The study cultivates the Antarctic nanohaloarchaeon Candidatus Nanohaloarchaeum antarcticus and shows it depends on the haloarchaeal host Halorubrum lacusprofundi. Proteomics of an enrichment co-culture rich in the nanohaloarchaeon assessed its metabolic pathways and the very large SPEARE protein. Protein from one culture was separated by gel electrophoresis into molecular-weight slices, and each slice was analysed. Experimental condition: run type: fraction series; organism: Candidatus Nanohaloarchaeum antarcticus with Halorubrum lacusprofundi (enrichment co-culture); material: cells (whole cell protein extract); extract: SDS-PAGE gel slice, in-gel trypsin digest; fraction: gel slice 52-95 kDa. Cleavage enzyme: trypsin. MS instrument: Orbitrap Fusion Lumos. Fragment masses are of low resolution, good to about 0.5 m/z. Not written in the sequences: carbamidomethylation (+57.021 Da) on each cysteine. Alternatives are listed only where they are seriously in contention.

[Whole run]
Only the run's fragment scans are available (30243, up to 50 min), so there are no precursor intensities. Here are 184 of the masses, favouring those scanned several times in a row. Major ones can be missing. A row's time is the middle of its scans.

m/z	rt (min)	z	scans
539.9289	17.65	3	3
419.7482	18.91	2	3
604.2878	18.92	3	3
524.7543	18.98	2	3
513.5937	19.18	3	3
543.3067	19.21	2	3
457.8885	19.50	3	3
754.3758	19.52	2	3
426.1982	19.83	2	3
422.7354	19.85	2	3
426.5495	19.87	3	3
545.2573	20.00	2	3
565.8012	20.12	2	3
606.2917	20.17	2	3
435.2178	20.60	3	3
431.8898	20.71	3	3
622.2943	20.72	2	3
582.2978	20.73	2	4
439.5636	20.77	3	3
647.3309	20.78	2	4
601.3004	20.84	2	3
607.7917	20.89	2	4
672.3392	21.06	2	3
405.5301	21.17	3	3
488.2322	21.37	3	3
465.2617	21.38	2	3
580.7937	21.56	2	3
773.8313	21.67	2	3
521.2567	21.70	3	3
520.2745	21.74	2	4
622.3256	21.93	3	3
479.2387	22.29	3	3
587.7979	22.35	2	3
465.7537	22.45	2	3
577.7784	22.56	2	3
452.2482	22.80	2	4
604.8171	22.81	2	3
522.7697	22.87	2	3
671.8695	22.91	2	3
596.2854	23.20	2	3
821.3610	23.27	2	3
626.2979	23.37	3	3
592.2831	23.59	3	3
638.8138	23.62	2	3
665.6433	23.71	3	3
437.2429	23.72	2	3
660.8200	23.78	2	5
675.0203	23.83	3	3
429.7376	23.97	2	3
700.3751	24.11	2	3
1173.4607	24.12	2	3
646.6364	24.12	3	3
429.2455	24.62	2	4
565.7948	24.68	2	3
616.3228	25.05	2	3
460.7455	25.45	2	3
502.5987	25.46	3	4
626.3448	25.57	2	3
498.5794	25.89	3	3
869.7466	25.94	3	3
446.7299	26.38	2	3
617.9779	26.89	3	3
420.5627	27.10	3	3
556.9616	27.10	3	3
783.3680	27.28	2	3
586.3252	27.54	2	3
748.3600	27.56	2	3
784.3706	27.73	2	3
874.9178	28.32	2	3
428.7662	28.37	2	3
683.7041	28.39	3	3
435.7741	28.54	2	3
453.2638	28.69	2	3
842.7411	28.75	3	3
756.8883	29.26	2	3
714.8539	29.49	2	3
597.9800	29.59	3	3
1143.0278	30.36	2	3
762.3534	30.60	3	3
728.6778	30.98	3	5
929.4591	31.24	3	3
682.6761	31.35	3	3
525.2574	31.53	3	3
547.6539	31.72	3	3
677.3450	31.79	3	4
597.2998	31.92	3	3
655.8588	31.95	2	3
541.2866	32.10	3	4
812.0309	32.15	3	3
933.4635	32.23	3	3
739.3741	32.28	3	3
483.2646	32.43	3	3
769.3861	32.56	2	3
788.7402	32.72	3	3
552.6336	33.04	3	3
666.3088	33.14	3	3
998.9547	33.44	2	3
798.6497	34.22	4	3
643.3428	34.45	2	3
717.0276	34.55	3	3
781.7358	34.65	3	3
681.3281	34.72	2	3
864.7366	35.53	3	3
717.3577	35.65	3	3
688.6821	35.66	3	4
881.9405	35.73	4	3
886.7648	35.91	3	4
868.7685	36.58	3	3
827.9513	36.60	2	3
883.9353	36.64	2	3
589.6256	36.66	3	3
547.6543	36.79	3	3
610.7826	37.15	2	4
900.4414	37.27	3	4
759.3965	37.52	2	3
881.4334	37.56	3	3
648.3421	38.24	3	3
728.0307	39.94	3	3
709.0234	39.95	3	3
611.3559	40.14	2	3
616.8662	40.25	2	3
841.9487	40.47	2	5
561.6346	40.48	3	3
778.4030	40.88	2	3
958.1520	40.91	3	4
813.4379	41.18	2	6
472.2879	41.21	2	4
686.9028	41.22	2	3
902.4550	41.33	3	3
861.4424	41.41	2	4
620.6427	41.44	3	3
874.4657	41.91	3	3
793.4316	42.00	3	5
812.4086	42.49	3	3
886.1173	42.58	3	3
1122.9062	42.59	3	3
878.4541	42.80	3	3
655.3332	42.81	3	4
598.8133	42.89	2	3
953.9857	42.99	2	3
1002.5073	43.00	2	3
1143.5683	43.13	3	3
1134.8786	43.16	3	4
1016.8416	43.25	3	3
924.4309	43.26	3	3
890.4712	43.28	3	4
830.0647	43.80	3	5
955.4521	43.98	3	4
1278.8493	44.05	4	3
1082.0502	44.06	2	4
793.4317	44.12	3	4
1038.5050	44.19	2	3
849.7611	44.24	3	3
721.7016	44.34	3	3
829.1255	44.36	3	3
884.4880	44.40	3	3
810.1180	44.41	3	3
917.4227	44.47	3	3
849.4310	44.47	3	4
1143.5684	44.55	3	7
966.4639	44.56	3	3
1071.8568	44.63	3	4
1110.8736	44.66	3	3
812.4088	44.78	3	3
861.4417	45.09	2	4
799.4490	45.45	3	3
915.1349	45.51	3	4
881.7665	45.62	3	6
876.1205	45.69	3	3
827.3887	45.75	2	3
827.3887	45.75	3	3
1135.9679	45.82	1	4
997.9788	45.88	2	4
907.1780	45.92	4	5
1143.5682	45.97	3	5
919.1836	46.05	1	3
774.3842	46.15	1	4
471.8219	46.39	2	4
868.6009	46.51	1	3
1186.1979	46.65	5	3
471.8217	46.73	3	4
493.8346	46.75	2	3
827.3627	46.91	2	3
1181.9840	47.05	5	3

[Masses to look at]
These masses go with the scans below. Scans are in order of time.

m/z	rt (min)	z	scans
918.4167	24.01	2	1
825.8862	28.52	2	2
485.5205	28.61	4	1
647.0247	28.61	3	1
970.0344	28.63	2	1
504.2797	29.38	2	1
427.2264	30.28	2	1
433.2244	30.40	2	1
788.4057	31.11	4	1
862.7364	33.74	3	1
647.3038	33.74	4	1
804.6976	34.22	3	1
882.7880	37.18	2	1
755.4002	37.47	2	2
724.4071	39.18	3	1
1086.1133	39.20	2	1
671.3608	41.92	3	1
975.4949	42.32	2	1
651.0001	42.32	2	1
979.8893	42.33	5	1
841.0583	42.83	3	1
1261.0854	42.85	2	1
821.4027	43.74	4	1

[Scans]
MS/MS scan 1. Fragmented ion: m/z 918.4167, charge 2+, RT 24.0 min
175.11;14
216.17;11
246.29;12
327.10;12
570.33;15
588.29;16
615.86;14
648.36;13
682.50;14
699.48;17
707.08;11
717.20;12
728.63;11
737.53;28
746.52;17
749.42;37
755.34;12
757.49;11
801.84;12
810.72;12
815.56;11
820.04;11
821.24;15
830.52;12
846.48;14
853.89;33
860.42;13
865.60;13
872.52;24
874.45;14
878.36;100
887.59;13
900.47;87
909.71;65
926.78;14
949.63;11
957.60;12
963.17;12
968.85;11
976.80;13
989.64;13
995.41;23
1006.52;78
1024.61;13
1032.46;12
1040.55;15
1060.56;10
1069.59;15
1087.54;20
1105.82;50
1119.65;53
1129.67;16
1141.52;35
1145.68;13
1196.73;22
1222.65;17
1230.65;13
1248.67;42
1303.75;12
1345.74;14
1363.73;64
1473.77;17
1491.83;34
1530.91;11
Interpretation: unassigned

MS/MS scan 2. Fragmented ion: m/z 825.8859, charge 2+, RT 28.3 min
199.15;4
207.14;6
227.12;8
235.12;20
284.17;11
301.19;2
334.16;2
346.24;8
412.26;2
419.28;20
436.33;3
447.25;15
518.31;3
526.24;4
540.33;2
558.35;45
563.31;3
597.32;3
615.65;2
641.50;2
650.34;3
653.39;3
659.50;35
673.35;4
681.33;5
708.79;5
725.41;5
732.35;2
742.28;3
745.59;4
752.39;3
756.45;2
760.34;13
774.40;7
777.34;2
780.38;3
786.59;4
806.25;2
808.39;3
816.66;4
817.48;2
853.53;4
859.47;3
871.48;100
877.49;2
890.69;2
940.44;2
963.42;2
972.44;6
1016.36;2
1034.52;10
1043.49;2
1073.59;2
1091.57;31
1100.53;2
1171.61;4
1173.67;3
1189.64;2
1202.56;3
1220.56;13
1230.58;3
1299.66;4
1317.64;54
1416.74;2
Interpretation: YAVPEGYPTDPDAGAK
Est. probability: 99%
Lower-ranked matches: nothing close
Identified fragments:
a2: 207.14
b2: 235.12
b3: 334.16
y4: 346.24
y9^2: 436.33
y6-H2O: 540.33
y6: 558.35
y13^2: 659.50
y7: 673.35
a7: 752.39
y8-H2O: 756.45
y8: 774.40
b7: 780.38
y9-H2O: 853.53
b8-H2O: 859.47
y9: 871.48
b8: 877.49
y10: 1034.52
y11-H2O: 1073.59
y11: 1091.57
y12-H2O: 1202.56
y12: 1220.56
y13-H2O: 1299.66
y13: 1317.64
y14: 1416.74

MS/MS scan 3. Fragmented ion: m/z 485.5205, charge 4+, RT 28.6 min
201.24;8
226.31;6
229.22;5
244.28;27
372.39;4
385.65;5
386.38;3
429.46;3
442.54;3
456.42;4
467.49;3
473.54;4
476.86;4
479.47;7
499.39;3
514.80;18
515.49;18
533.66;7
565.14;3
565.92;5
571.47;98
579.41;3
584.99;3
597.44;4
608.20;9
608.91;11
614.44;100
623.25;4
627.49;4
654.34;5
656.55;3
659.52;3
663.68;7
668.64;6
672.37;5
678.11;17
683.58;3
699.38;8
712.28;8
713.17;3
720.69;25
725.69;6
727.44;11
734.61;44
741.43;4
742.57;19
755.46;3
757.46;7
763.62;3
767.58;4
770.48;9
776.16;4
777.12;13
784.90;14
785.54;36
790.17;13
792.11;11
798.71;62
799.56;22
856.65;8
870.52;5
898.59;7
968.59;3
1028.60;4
Interpretation: VEIRDNAIGLDRETIPK
Est. probability: 99%
Lower-ranked matches: nothing close
Identified fragments:
a2: 201.24
b2: 229.22
y2: 244.28
b8^2: 456.42
y9^2: 514.80
y10^2: 571.47
y16^3: 614.44
a6: 699.38
b6: 727.44
b13^2: 741.43
a7: 770.48
b14^2: 792.11
b7: 798.71
b9: 968.59
y9: 1028.60

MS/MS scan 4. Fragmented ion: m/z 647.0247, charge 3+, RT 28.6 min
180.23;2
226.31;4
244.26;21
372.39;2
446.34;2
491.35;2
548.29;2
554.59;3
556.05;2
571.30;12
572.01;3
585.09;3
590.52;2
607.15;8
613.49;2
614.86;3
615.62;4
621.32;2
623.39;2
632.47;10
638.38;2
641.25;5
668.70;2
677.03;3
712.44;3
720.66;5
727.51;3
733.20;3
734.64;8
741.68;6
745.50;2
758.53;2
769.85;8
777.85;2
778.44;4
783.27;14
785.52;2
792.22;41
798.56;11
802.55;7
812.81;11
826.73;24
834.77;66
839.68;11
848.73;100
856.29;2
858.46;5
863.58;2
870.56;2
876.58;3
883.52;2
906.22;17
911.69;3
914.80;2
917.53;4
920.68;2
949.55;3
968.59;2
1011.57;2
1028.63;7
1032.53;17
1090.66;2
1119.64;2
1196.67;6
The same neutral mass as scan 3, at another charge and at about the same time. Shared peaks include scan 3's b6, b7, b9, b13^2, b14^2, y2 and y9.
Interpretation: VEIRDNAIGLDRETIPK
Est. probability: 99%
Lower-ranked matches: nothing close
Identified fragments:
y2: 244.26
y6^2: 372.39
y10^2 or y15^3: 571.30
b5: 613.49
b12^2: 677.03
y13-H2O^2: 712.44
b6: 727.51
b13^2: 741.68
b14-H2O^2 or b14-NH3^2: 783.27
b14^2: 792.22
b7: 798.56
b15-H2O^2: 839.68
b15^2: 848.73
y7: 858.46
b9: 968.59
y9: 1028.63
b11: 1196.67

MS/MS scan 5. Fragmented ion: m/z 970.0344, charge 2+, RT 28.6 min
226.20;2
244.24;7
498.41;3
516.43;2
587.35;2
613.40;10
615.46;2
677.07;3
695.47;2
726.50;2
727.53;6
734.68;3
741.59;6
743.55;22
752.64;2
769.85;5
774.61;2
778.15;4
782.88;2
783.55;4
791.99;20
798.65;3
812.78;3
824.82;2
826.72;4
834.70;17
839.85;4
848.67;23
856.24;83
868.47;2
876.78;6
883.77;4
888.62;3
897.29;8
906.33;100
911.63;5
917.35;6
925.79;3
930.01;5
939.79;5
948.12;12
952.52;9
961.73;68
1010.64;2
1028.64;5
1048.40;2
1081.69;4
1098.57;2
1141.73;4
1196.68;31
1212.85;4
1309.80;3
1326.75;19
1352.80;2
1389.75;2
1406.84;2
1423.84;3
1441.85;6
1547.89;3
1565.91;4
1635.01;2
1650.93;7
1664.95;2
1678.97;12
Same neutral mass as scan 3, at another charge and at about the same time. The peaks in common include scan 3's b6, b14^2, y2 and y9.
Interpretation: VEIRDNAIGLDRETIPK
Est. probability: 99%
Lower-ranked matches: nothing close
Identified fragments:
y2-H2O: 226.20
y2: 244.24
b4: 498.41
y5: 587.35
b5: 613.40
y6-NH3: 726.50
b6: 727.53
y6: 743.55
b14^2: 791.99
b15^2: 848.67
y15^2: 856.24
b8: 911.63
y9-H2O: 1010.64
y9: 1028.64
b10: 1081.69
y10: 1141.73
b11: 1196.68
y11: 1212.85
y12-NH3: 1309.80
y12: 1326.75
b12: 1352.80
y13-H2O: 1423.84
y13: 1441.85
b14-NH3: 1565.91
b15-NH3: 1678.97

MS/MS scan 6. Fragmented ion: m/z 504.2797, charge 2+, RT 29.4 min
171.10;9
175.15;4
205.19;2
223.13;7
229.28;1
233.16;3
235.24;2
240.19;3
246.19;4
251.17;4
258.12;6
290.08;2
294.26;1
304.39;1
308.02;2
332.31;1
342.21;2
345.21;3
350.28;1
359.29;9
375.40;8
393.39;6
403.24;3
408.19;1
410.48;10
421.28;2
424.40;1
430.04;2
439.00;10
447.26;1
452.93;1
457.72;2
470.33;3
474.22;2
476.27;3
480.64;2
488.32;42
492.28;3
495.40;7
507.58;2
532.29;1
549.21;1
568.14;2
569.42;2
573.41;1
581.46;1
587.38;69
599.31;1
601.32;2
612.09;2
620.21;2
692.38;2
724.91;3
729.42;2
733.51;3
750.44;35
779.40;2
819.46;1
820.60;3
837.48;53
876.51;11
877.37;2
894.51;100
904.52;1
Interpretation: LGSYVELAR
Est. probability: 99%
Lower-ranked matches: nothing close
Identified fragments:
b2: 171.10
y1: 175.15
b3-H2O: 240.19
y2: 246.19
b3: 258.12
y3-NH3: 342.21
y3: 359.29
b4-H2O: 403.24
y7-H2O^2: 410.48
b4: 421.28
y8-H2O^2: 439.00
y4-H2O: 470.33
y4: 488.32
a5: 492.28
p-H2O^2: 495.40
y5: 587.38
y6-NH3: 733.51
y6: 750.44
y7: 837.48
y8-H2O: 876.51
y8-H2O M+1: 877.37
y8: 894.51

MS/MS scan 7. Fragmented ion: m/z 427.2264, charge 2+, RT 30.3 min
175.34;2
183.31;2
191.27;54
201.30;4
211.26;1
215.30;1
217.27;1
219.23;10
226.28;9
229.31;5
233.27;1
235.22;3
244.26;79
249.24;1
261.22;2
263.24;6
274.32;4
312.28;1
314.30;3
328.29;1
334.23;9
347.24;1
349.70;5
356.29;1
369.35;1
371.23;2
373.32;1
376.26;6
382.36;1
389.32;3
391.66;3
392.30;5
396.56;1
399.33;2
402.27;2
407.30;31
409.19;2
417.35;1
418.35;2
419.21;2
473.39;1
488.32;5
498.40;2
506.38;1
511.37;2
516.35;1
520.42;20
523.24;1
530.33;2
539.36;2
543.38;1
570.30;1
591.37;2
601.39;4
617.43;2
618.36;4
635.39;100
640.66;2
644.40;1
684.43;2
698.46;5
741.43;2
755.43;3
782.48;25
Interpretation: AFDIYPK
Est. probability: 99%
Lower-ranked matches: nothing close
Identified fragments:
a2: 191.27
b2-H2O: 201.30
b2: 219.23
y2-H2O: 226.28
y2: 244.26
b3: 334.23
y3-H2O: 389.32
y3: 407.30
y4: 520.42
y5-H2O: 617.43
y5-NH3: 618.36
y5: 635.39
y6: 782.48

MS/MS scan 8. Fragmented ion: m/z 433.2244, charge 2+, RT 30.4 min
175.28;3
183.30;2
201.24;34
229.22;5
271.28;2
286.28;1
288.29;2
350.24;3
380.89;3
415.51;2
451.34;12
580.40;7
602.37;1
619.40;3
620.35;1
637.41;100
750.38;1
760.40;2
Interpretation: DLGEYIR
Est. probability: 99%
Lower-ranked matches: nothing close
Identified fragments:
y1: 175.28
a2: 201.24
b2: 229.22
y2: 288.29
y3: 451.34
y4: 580.40
y5-H2O: 619.40
y5: 637.41

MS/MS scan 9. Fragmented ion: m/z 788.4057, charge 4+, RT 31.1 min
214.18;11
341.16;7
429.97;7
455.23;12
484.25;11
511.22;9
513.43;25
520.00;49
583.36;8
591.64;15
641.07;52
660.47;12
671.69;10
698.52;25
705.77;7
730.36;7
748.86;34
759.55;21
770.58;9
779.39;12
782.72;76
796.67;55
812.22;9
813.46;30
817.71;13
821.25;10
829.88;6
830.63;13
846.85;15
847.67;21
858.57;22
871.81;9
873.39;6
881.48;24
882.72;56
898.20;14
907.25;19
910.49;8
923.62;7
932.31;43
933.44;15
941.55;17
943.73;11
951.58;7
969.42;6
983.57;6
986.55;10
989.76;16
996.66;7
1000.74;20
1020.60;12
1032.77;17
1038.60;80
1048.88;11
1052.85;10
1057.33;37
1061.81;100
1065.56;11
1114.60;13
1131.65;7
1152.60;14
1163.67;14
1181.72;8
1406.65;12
Interpretation: RTGTPFVVAANKVDTTPGWNPQDGQPIQR
Est. probability: 99%
Lower-ranked matches: nothing close
Identified fragments:
b8^2: 429.97
y4: 513.43
y9^2 or b15^3: 520.00
b6: 660.47
b13^2: 671.69
y6: 698.52
b7: 759.55
b15-H2O^2: 770.58
b15^2: 779.39
y7: 813.46
b16-H2O^2: 821.25
b16^2: 829.88
b8: 858.57
b18-H2O^2: 898.20
b18^2: 907.25
y8-H2O: 923.62
y8: 941.55
b10-NH3: 983.57
b10: 1000.74
y9-H2O: 1020.60
y9: 1038.60
b20^2: 1057.33
b11: 1114.60
y10: 1152.60

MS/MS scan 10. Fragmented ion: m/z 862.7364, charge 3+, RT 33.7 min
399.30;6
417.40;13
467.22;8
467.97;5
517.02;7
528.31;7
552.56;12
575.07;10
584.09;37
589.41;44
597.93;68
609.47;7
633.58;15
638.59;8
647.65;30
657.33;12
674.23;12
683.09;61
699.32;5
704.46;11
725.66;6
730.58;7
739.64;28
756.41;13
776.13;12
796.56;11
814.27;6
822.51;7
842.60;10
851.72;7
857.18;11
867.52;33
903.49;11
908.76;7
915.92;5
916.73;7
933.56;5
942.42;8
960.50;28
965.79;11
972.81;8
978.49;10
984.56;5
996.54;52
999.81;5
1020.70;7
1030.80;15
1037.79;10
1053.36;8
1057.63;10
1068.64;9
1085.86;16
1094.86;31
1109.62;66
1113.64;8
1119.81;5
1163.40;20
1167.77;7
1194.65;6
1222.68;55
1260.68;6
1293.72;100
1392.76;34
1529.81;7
Interpretation: CTHEEVFGPHVALLEYDGDIER
Est. probability: 99%
Lower-ranked matches: nothing close
Identified fragments:
y3: 417.40
b4: 528.31
y5: 589.41
b10^2: 597.93
y11^2 or b11^2: 647.65
b5: 657.33
b12^2: 683.09
y6: 704.46
b13-H2O^2: 730.58
b13^2: 739.64
b6: 756.41
y20^3: 776.13
y14^2: 814.27
y15^2: 842.60
b15-H2O^2: 851.72
p-H2O^3: 857.18
y7: 867.52
b7: 903.49
y16^2: 915.92
b8-H2O or b16^2: 942.42
b8: 960.50
y17^2: 965.79
y8-H2O: 978.49
y8: 996.54
b17^2: 999.81
b9: 1057.63
b19^2 or y19-H2O^2: 1085.86
y19^2: 1094.86
y9: 1109.62
y20^2: 1163.40
b10: 1194.65
y10: 1222.68
y11 or b11: 1293.72
y12: 1392.76
y13: 1529.81

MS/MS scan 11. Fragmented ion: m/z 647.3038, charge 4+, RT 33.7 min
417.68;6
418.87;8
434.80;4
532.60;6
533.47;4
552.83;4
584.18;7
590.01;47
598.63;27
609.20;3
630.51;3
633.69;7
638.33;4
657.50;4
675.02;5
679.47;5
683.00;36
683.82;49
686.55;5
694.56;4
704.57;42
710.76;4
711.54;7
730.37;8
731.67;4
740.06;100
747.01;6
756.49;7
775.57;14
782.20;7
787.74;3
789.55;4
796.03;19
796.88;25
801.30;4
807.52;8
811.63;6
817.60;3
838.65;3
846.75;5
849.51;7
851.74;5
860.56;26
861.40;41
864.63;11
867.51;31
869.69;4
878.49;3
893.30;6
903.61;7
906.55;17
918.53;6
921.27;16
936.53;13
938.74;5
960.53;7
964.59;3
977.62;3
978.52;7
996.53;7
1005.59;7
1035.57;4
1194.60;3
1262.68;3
Same neutral mass as scan 10, at another charge and at about the same time. The peaks in common include that scan's b6, b7, b8, b10, b12^2, y6, y7 and y8.
Interpretation: CTHEEVFGPHVALLEYDGDIER
Est. probability: 99%
Lower-ranked matches: nothing close
Identified fragments:
b5: 657.50
b12^2: 683.00
y6: 704.57
y19^3 or b13-H2O^2: 730.37
b6: 756.49
b14^2: 796.03
y7-H2O: 849.51
b15^2: 860.56
y7: 867.51
b7: 903.61
b8: 960.53
y8: 996.53
b10: 1194.60

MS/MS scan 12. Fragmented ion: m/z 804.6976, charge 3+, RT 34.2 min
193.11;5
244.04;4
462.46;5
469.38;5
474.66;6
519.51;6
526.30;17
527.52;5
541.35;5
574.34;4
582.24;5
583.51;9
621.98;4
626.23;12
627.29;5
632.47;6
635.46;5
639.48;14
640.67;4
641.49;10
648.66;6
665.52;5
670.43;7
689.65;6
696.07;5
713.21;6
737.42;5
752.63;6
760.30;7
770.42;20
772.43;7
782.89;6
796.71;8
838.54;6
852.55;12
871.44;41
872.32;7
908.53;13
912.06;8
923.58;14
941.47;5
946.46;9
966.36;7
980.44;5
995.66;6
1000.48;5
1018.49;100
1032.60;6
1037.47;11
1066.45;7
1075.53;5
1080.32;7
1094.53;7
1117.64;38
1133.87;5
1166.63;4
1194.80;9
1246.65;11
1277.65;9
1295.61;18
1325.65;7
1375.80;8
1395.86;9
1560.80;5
Interpretation: GYYKNPEANEEVFTEDGFFR
Est. probability: 99%
Lower-ranked matches: nothing close
Identified fragments:
b8^2: 462.46
y3: 469.38
b9^2: 519.51
y4: 526.30
b5: 626.23
b5 M+1: 627.29
b11-H2O^2: 639.48
y5: 641.49
y6: 770.42
b7: 852.55
y7: 871.44
y7 M+1: 872.32
b8: 923.58
y8-H2O: 1000.48
y8: 1018.49
y9: 1117.64
b10: 1166.63
y10: 1246.65
b11-H2O: 1277.65
b11: 1295.61
y11: 1375.80
y13: 1560.80

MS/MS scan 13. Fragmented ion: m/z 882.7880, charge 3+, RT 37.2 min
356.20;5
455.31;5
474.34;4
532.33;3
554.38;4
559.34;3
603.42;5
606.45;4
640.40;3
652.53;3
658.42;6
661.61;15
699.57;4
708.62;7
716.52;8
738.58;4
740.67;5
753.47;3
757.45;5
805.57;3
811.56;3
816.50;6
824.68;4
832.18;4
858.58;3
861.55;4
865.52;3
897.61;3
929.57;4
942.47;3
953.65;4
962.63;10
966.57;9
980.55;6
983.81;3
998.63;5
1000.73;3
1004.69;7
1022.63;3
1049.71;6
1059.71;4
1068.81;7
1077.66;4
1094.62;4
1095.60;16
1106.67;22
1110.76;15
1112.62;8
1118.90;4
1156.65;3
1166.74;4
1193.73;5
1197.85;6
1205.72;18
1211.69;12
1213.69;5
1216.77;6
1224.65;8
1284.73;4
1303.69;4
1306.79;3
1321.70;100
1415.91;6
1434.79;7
Interpretation: VNAGLVGGGTATNVIPEESYIEGELR with an M+1 precursor
Est. probability: 99%
Lower-ranked matches: nothing close
Identified fragments:
b5: 455.31
y4: 474.34
b6: 554.38
y5: 603.42
b14^2: 606.45
a8: 640.40
y11^2: 661.61
y6: 716.52
y14^2: 824.68
y7-H2O: 861.55
b11: 897.61
y8: 966.57
b12: 998.63
b13-H2O: 1094.62
y9: 1095.60
b13: 1112.62
b14-H2O: 1193.73
b14: 1211.69
y24^2: 1216.77
y10: 1224.65
y11-H2O: 1303.69
b15-H2O: 1306.79
y11: 1321.70
y12: 1434.79

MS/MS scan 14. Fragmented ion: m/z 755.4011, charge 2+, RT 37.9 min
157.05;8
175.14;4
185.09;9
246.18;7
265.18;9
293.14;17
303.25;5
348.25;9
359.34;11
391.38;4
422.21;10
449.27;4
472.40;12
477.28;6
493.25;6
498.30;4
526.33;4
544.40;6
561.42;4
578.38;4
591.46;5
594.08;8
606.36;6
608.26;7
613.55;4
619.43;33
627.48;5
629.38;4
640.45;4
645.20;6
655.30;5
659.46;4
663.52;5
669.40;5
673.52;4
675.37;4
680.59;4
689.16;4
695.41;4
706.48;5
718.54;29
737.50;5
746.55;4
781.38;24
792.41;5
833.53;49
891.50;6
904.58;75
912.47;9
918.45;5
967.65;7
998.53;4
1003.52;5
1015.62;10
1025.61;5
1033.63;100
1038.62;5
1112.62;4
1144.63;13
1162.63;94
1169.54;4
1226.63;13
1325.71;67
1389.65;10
Interpretation: ALYEEADVFIIAR
Est. probability: 99%
Lower-ranked matches: nothing close
Identified fragments:
a2 or y1-H2O: 157.05
y1: 175.14
b2: 185.09
y2: 246.18
b3: 348.25
y3: 359.34
a4: 449.27
y4: 472.40
b4: 477.28
a5: 578.38
b5: 606.36
y5: 619.43
b6-H2O: 659.46
y11^2: 663.52
y6: 718.54
p-H2O^2: 746.55
b7: 792.41
y7: 833.53
b8: 891.50
y8: 904.58
y9-H2O: 1015.62
y9: 1033.63
b9: 1038.62
y10-H2O: 1144.63
y10: 1162.63
y11: 1325.71

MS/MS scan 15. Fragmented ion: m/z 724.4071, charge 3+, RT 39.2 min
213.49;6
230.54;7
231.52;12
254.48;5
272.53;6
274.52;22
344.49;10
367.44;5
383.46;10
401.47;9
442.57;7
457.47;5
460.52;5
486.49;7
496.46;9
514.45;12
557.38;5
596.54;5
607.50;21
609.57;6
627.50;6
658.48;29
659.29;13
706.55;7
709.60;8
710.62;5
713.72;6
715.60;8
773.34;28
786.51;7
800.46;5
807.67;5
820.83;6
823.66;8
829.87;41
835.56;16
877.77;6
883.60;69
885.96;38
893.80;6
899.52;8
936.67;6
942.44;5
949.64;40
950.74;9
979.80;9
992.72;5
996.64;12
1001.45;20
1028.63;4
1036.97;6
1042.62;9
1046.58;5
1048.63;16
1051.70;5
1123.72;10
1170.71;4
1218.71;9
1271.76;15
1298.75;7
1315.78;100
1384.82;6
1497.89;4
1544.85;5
Interpretation: GITELITKPGLVNLDFADVR
Est. probability: 99%
Lower-ranked matches: nothing close
Identified fragments:
y2: 274.52
b4-H2O: 383.46
b4: 401.47
y4: 460.52
a5: 486.49
b5-H2O: 496.46
b5: 514.45
y5: 607.50
b6-H2O: 609.57
b6: 627.50
y12^2: 658.48
y13-H2O^2: 713.72
y14^2: 773.34
y15^2: 829.87
y7: 835.56
y16^2: 885.96
b9-NH3: 936.67
y8: 949.64
y18^2: 1001.45
y9: 1048.63
b11: 1123.72
y11: 1218.71
y12: 1315.78
y14: 1544.85

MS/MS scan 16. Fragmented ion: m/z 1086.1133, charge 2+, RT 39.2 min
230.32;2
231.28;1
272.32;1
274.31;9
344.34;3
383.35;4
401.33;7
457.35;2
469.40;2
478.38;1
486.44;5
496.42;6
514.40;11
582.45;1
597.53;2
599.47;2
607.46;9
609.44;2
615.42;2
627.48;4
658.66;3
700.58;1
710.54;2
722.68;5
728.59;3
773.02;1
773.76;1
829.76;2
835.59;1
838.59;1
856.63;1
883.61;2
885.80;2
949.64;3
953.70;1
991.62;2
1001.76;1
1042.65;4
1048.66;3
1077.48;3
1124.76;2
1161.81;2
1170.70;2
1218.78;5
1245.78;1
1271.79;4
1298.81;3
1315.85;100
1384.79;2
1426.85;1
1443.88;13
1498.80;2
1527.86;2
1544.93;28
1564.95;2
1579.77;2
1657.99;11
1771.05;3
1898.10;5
Same neutral mass as scan 15, in a different charge state and at about the same time. Recurring here: that scan's y7, y8, y9, y11, y12, y12^2, y14 and y15^2.
Interpretation: GITELITKPGLVNLDFADVR
Est. probability: 90%
Lower-ranked matches: nothing close
Identified fragments:
b3: 272.32
y2: 274.31
b4-H2O: 383.35
b4: 401.33
a5: 486.44
b5-H2O: 496.42
b5: 514.40
y5: 607.46
b6-H2O: 609.44
b6: 627.48
y12^2: 658.66
b7-H2O: 710.54
y13^2: 722.68
b7: 728.59
y15^2: 829.76
y7: 835.59
b8-H2O: 838.59
b8: 856.63
y8: 949.64
b9: 953.70
y9: 1048.66
y11: 1218.78
y12-NH3: 1298.81
y12: 1315.85
y13: 1443.88
y14: 1544.93
b15: 1564.95
y15: 1657.99
y16: 1771.05
b18: 1898.10

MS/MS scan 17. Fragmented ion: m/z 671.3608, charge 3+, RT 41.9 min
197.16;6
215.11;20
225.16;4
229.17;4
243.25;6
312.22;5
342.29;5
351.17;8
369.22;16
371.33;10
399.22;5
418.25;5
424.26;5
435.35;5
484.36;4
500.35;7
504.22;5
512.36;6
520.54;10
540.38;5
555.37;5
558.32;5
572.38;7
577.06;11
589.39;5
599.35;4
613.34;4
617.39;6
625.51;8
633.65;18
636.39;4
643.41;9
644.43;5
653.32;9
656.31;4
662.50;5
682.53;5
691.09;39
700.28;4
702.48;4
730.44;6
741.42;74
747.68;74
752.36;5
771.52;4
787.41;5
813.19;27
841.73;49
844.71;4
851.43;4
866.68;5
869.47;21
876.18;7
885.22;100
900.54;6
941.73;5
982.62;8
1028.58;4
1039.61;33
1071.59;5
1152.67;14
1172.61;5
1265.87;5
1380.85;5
Interpretation: ELSGMLDLLGLKPPEGWR with an M+1 precursor
Est. probability: 99%
Lower-ranked matches: nothing close
Identified fragments:
a2: 215.11
b2-H2O: 225.16
b2: 243.25
b3-H2O: 312.22
b4-H2O: 369.22
y6^2: 371.33
y3: 418.25
y7^2: 435.35
b5-H2O: 500.35
y9^2: 520.54
y10^2: 577.06
b6-H2O: 613.34
y11^2: 633.65
y12^2: 691.09
y6: 741.42
y13^2: 747.68
y14^2: 813.19
y15^2: 841.73
y7-H2O: 851.43
y7: 869.47
y16^2: 885.22
y17^2: 941.73
y8: 982.62
y9: 1039.61
y10: 1152.67
y11: 1265.87
y12: 1380.85

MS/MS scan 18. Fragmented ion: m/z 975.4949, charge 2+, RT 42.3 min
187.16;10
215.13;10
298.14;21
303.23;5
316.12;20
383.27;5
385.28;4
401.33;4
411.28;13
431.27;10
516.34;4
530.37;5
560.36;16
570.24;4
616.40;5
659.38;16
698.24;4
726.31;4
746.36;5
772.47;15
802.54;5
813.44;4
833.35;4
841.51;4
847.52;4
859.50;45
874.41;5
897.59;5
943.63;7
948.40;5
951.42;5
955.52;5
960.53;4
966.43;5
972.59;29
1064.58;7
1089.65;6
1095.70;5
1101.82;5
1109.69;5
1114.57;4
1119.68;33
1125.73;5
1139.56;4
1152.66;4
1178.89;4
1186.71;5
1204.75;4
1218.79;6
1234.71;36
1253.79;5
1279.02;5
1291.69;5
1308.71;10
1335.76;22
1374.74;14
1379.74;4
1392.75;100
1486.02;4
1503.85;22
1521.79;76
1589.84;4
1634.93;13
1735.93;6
Interpretation: DVTIEGTDFLSLVEQGAR
Est. probability: 99%
Lower-ranked matches: nothing close
Identified fragments:
a2: 187.16
b2: 215.13
b3-H2O: 298.14
y3: 303.23
b3: 316.12
a4: 401.33
b4-H2O: 411.28
y4: 431.27
a5: 530.37
y5: 560.36
y6: 659.38
b7-H2O: 698.24
y7: 772.47
b8-H2O: 813.44
y8-H2O: 841.51
y8: 859.50
y9-NH3: 955.52
b9-H2O: 960.53
p-H2O^2: 966.43
y9: 972.59
y10: 1119.68
y11: 1234.71
b12: 1291.69
y12: 1335.76
y13-H2O: 1374.74
y13: 1392.75
y14-H2O: 1503.85
y14: 1521.79
y15: 1634.93
y16: 1735.93

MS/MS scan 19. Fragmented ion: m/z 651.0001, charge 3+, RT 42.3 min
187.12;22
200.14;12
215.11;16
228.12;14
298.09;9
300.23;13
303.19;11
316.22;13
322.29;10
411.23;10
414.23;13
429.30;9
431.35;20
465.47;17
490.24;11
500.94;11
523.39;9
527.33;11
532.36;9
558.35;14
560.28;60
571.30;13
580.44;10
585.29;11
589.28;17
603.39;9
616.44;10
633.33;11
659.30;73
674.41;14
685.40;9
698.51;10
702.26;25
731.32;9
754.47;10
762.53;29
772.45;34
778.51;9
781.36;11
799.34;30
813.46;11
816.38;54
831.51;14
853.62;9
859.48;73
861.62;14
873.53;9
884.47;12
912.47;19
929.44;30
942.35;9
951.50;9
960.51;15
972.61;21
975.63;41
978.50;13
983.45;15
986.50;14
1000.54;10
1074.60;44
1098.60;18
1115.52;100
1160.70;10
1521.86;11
Interpretation: DVTIEGTDFLSLVEQGAR with an M+1 precursor
Est. probability: 99%
Lower-ranked matches: nothing close
Identified fragments:
a2: 187.12
b2: 215.11
y2-H2O: 228.12
b3-H2O: 298.09
y3: 303.19
b3: 316.22
b4-H2O: 411.23
y4-NH3: 414.23
b4: 429.30
y4: 431.35
b5: 558.35
y5: 560.28
y6: 659.30
y7-H2O: 754.47
y7: 772.45
b8-H2O: 813.46
b8: 831.51
y8: 859.48
y9: 972.61
b9: 978.50
y14: 1521.86

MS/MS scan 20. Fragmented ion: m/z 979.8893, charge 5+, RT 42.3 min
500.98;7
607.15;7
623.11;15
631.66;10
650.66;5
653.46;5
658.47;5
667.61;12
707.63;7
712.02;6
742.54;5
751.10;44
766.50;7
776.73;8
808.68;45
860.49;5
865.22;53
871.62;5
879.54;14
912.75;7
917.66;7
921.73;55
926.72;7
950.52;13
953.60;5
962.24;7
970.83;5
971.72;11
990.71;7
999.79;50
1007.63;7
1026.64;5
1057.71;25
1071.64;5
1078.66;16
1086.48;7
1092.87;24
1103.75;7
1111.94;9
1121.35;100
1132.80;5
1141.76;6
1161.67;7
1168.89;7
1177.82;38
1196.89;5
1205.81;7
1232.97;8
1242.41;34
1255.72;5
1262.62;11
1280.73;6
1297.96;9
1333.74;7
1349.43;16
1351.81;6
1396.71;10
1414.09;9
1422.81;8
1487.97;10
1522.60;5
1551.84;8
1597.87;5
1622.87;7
Interpretation: none found

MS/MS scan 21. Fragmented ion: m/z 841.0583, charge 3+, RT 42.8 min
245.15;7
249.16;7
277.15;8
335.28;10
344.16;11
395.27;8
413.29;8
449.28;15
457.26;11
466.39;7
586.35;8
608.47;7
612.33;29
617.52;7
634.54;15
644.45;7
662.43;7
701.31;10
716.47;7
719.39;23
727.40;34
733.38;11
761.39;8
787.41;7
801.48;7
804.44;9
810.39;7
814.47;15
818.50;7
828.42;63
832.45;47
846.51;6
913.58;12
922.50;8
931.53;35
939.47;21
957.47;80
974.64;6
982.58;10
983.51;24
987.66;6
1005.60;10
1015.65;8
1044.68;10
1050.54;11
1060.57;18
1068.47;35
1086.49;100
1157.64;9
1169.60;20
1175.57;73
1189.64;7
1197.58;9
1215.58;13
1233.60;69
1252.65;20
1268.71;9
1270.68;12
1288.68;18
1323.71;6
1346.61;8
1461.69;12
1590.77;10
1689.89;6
Interpretation: AVGFSQEIVEDLFEETDYNSTK
Est. probability: 99%
Lower-ranked matches: nothing close
Identified fragments:
y3: 335.28
y4: 449.28
b9^2: 466.39
y5: 612.33
y10^2: 617.52
b7-H2O: 701.31
b7: 719.39
y6: 727.40
a8: 804.44
y7-H2O: 810.39
b8-H2O: 814.47
y7: 828.42
b8: 832.45
b9-H2O: 913.58
b9: 931.53
y8-H2O: 939.47
y8: 957.47
b10: 1060.57
y9-H2O: 1068.47
y9: 1086.49
b11-H2O: 1157.64
b11: 1175.57
y10-H2O: 1215.58
y10: 1233.60
b12-H2O: 1270.68
b12: 1288.68
y11: 1346.61
y12: 1461.69
y13: 1590.77
y14: 1689.89

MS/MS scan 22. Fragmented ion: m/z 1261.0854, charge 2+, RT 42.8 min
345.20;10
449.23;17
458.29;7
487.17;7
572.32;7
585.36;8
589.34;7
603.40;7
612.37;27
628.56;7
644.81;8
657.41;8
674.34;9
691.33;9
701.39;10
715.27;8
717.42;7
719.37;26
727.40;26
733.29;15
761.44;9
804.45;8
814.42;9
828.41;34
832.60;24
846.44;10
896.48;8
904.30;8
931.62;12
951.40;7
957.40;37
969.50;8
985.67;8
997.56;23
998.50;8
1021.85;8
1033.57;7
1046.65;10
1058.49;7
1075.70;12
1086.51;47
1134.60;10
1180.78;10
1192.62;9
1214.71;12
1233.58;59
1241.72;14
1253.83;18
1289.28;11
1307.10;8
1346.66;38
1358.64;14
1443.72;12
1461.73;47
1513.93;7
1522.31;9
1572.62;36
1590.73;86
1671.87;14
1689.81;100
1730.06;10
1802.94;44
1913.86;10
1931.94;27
The same neutral mass as scan 21, at another charge and at about the same time. Shared peaks include scan 21's y7, y8, y9, y10, y11, y12, y13 and y14.
Interpretation: AVGFSQEIVEDLFEETDYNSTK
Est. probability: 99%
Lower-ranked matches: nothing close
Identified fragments:
y4: 449.23
b6-H2O: 572.32
y5: 612.37
a7: 691.33
b7-H2O: 701.39
b7: 719.37
y6: 727.40
a8: 804.45
b8-H2O: 814.42
y7: 828.41
b8: 832.60
b9: 931.62
y8: 957.40
y9: 1086.51
y10: 1233.58
y11: 1346.66
y12-H2O: 1443.72
y12: 1461.73
y13: 1590.73
y14-H2O: 1671.87
y14: 1689.81
y15: 1802.94
y16-H2O: 1913.86
y16: 1931.94

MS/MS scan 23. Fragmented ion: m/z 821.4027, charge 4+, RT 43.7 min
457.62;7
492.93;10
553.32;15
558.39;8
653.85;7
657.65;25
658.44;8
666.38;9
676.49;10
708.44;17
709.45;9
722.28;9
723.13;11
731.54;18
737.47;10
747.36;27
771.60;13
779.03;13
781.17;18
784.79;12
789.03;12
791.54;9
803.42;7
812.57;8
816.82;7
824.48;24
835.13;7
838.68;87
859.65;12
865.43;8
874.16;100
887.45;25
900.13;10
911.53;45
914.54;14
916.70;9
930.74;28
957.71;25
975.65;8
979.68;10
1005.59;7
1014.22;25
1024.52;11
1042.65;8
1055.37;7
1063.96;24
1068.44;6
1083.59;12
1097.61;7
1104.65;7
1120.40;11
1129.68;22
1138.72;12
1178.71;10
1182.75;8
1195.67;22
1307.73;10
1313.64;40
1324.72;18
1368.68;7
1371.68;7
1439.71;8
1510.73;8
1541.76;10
Interpretation: VHAAAEDRTFESFVDAIVEGNLSSAIYGDAK
Est. probability: 99%
Lower-ranked matches: nothing close
Identified fragments:
y5: 553.32
y6: 666.38
b13^2: 731.54
y7: 737.47
b14^2: 781.17
b22^3: 791.54
y8: 824.48
b15^2: 838.68
b16^2: 874.16
y9: 911.53
b17^2: 930.74
y10: 1024.52
y11: 1138.72
y12: 1195.67
y13-NH3: 1307.73
y13: 1324.72

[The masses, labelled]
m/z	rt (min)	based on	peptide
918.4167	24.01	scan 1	unassigned
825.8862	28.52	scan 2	YAVPEGYPTDPDAGAK
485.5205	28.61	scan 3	VEIRDNAIGLDRETIPK
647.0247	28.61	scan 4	VEIRDNAIGLDRETIPK
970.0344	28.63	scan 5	VEIRDNAIGLDRETIPK
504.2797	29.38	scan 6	LGSYVELAR
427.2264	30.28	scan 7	AFDIYPK
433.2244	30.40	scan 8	DLGEYIR
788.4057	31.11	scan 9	RTGTPFVVAANKVDTTPGWNPQDGQPIQR
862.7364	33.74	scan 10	CTHEEVFGPHVALLEYDGDIER
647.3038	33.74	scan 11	CTHEEVFGPHVALLEYDGDIER
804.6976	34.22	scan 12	GYYKNPEANEEVFTEDGFFR
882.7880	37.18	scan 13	VNAGLVGGGTATNVIPEESYIEGELR with an M+1 precursor
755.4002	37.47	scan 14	ALYEEADVFIIAR
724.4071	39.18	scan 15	GITELITKPGLVNLDFADVR
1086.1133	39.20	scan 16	GITELITKPGLVNLDFADVR
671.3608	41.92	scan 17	ELSGMLDLLGLKPPEGWR with an M+1 precursor
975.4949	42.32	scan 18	DVTIEGTDFLSLVEQGAR
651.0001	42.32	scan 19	DVTIEGTDFLSLVEQGAR with an M+1 precursor
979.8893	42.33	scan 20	unassigned
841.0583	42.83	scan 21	AVGFSQEIVEDLFEETDYNSTK
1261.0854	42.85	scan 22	AVGFSQEIVEDLFEETDYNSTK
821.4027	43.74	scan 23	VHAAAEDRTFESFVDAIVEGNLSSAIYGDAK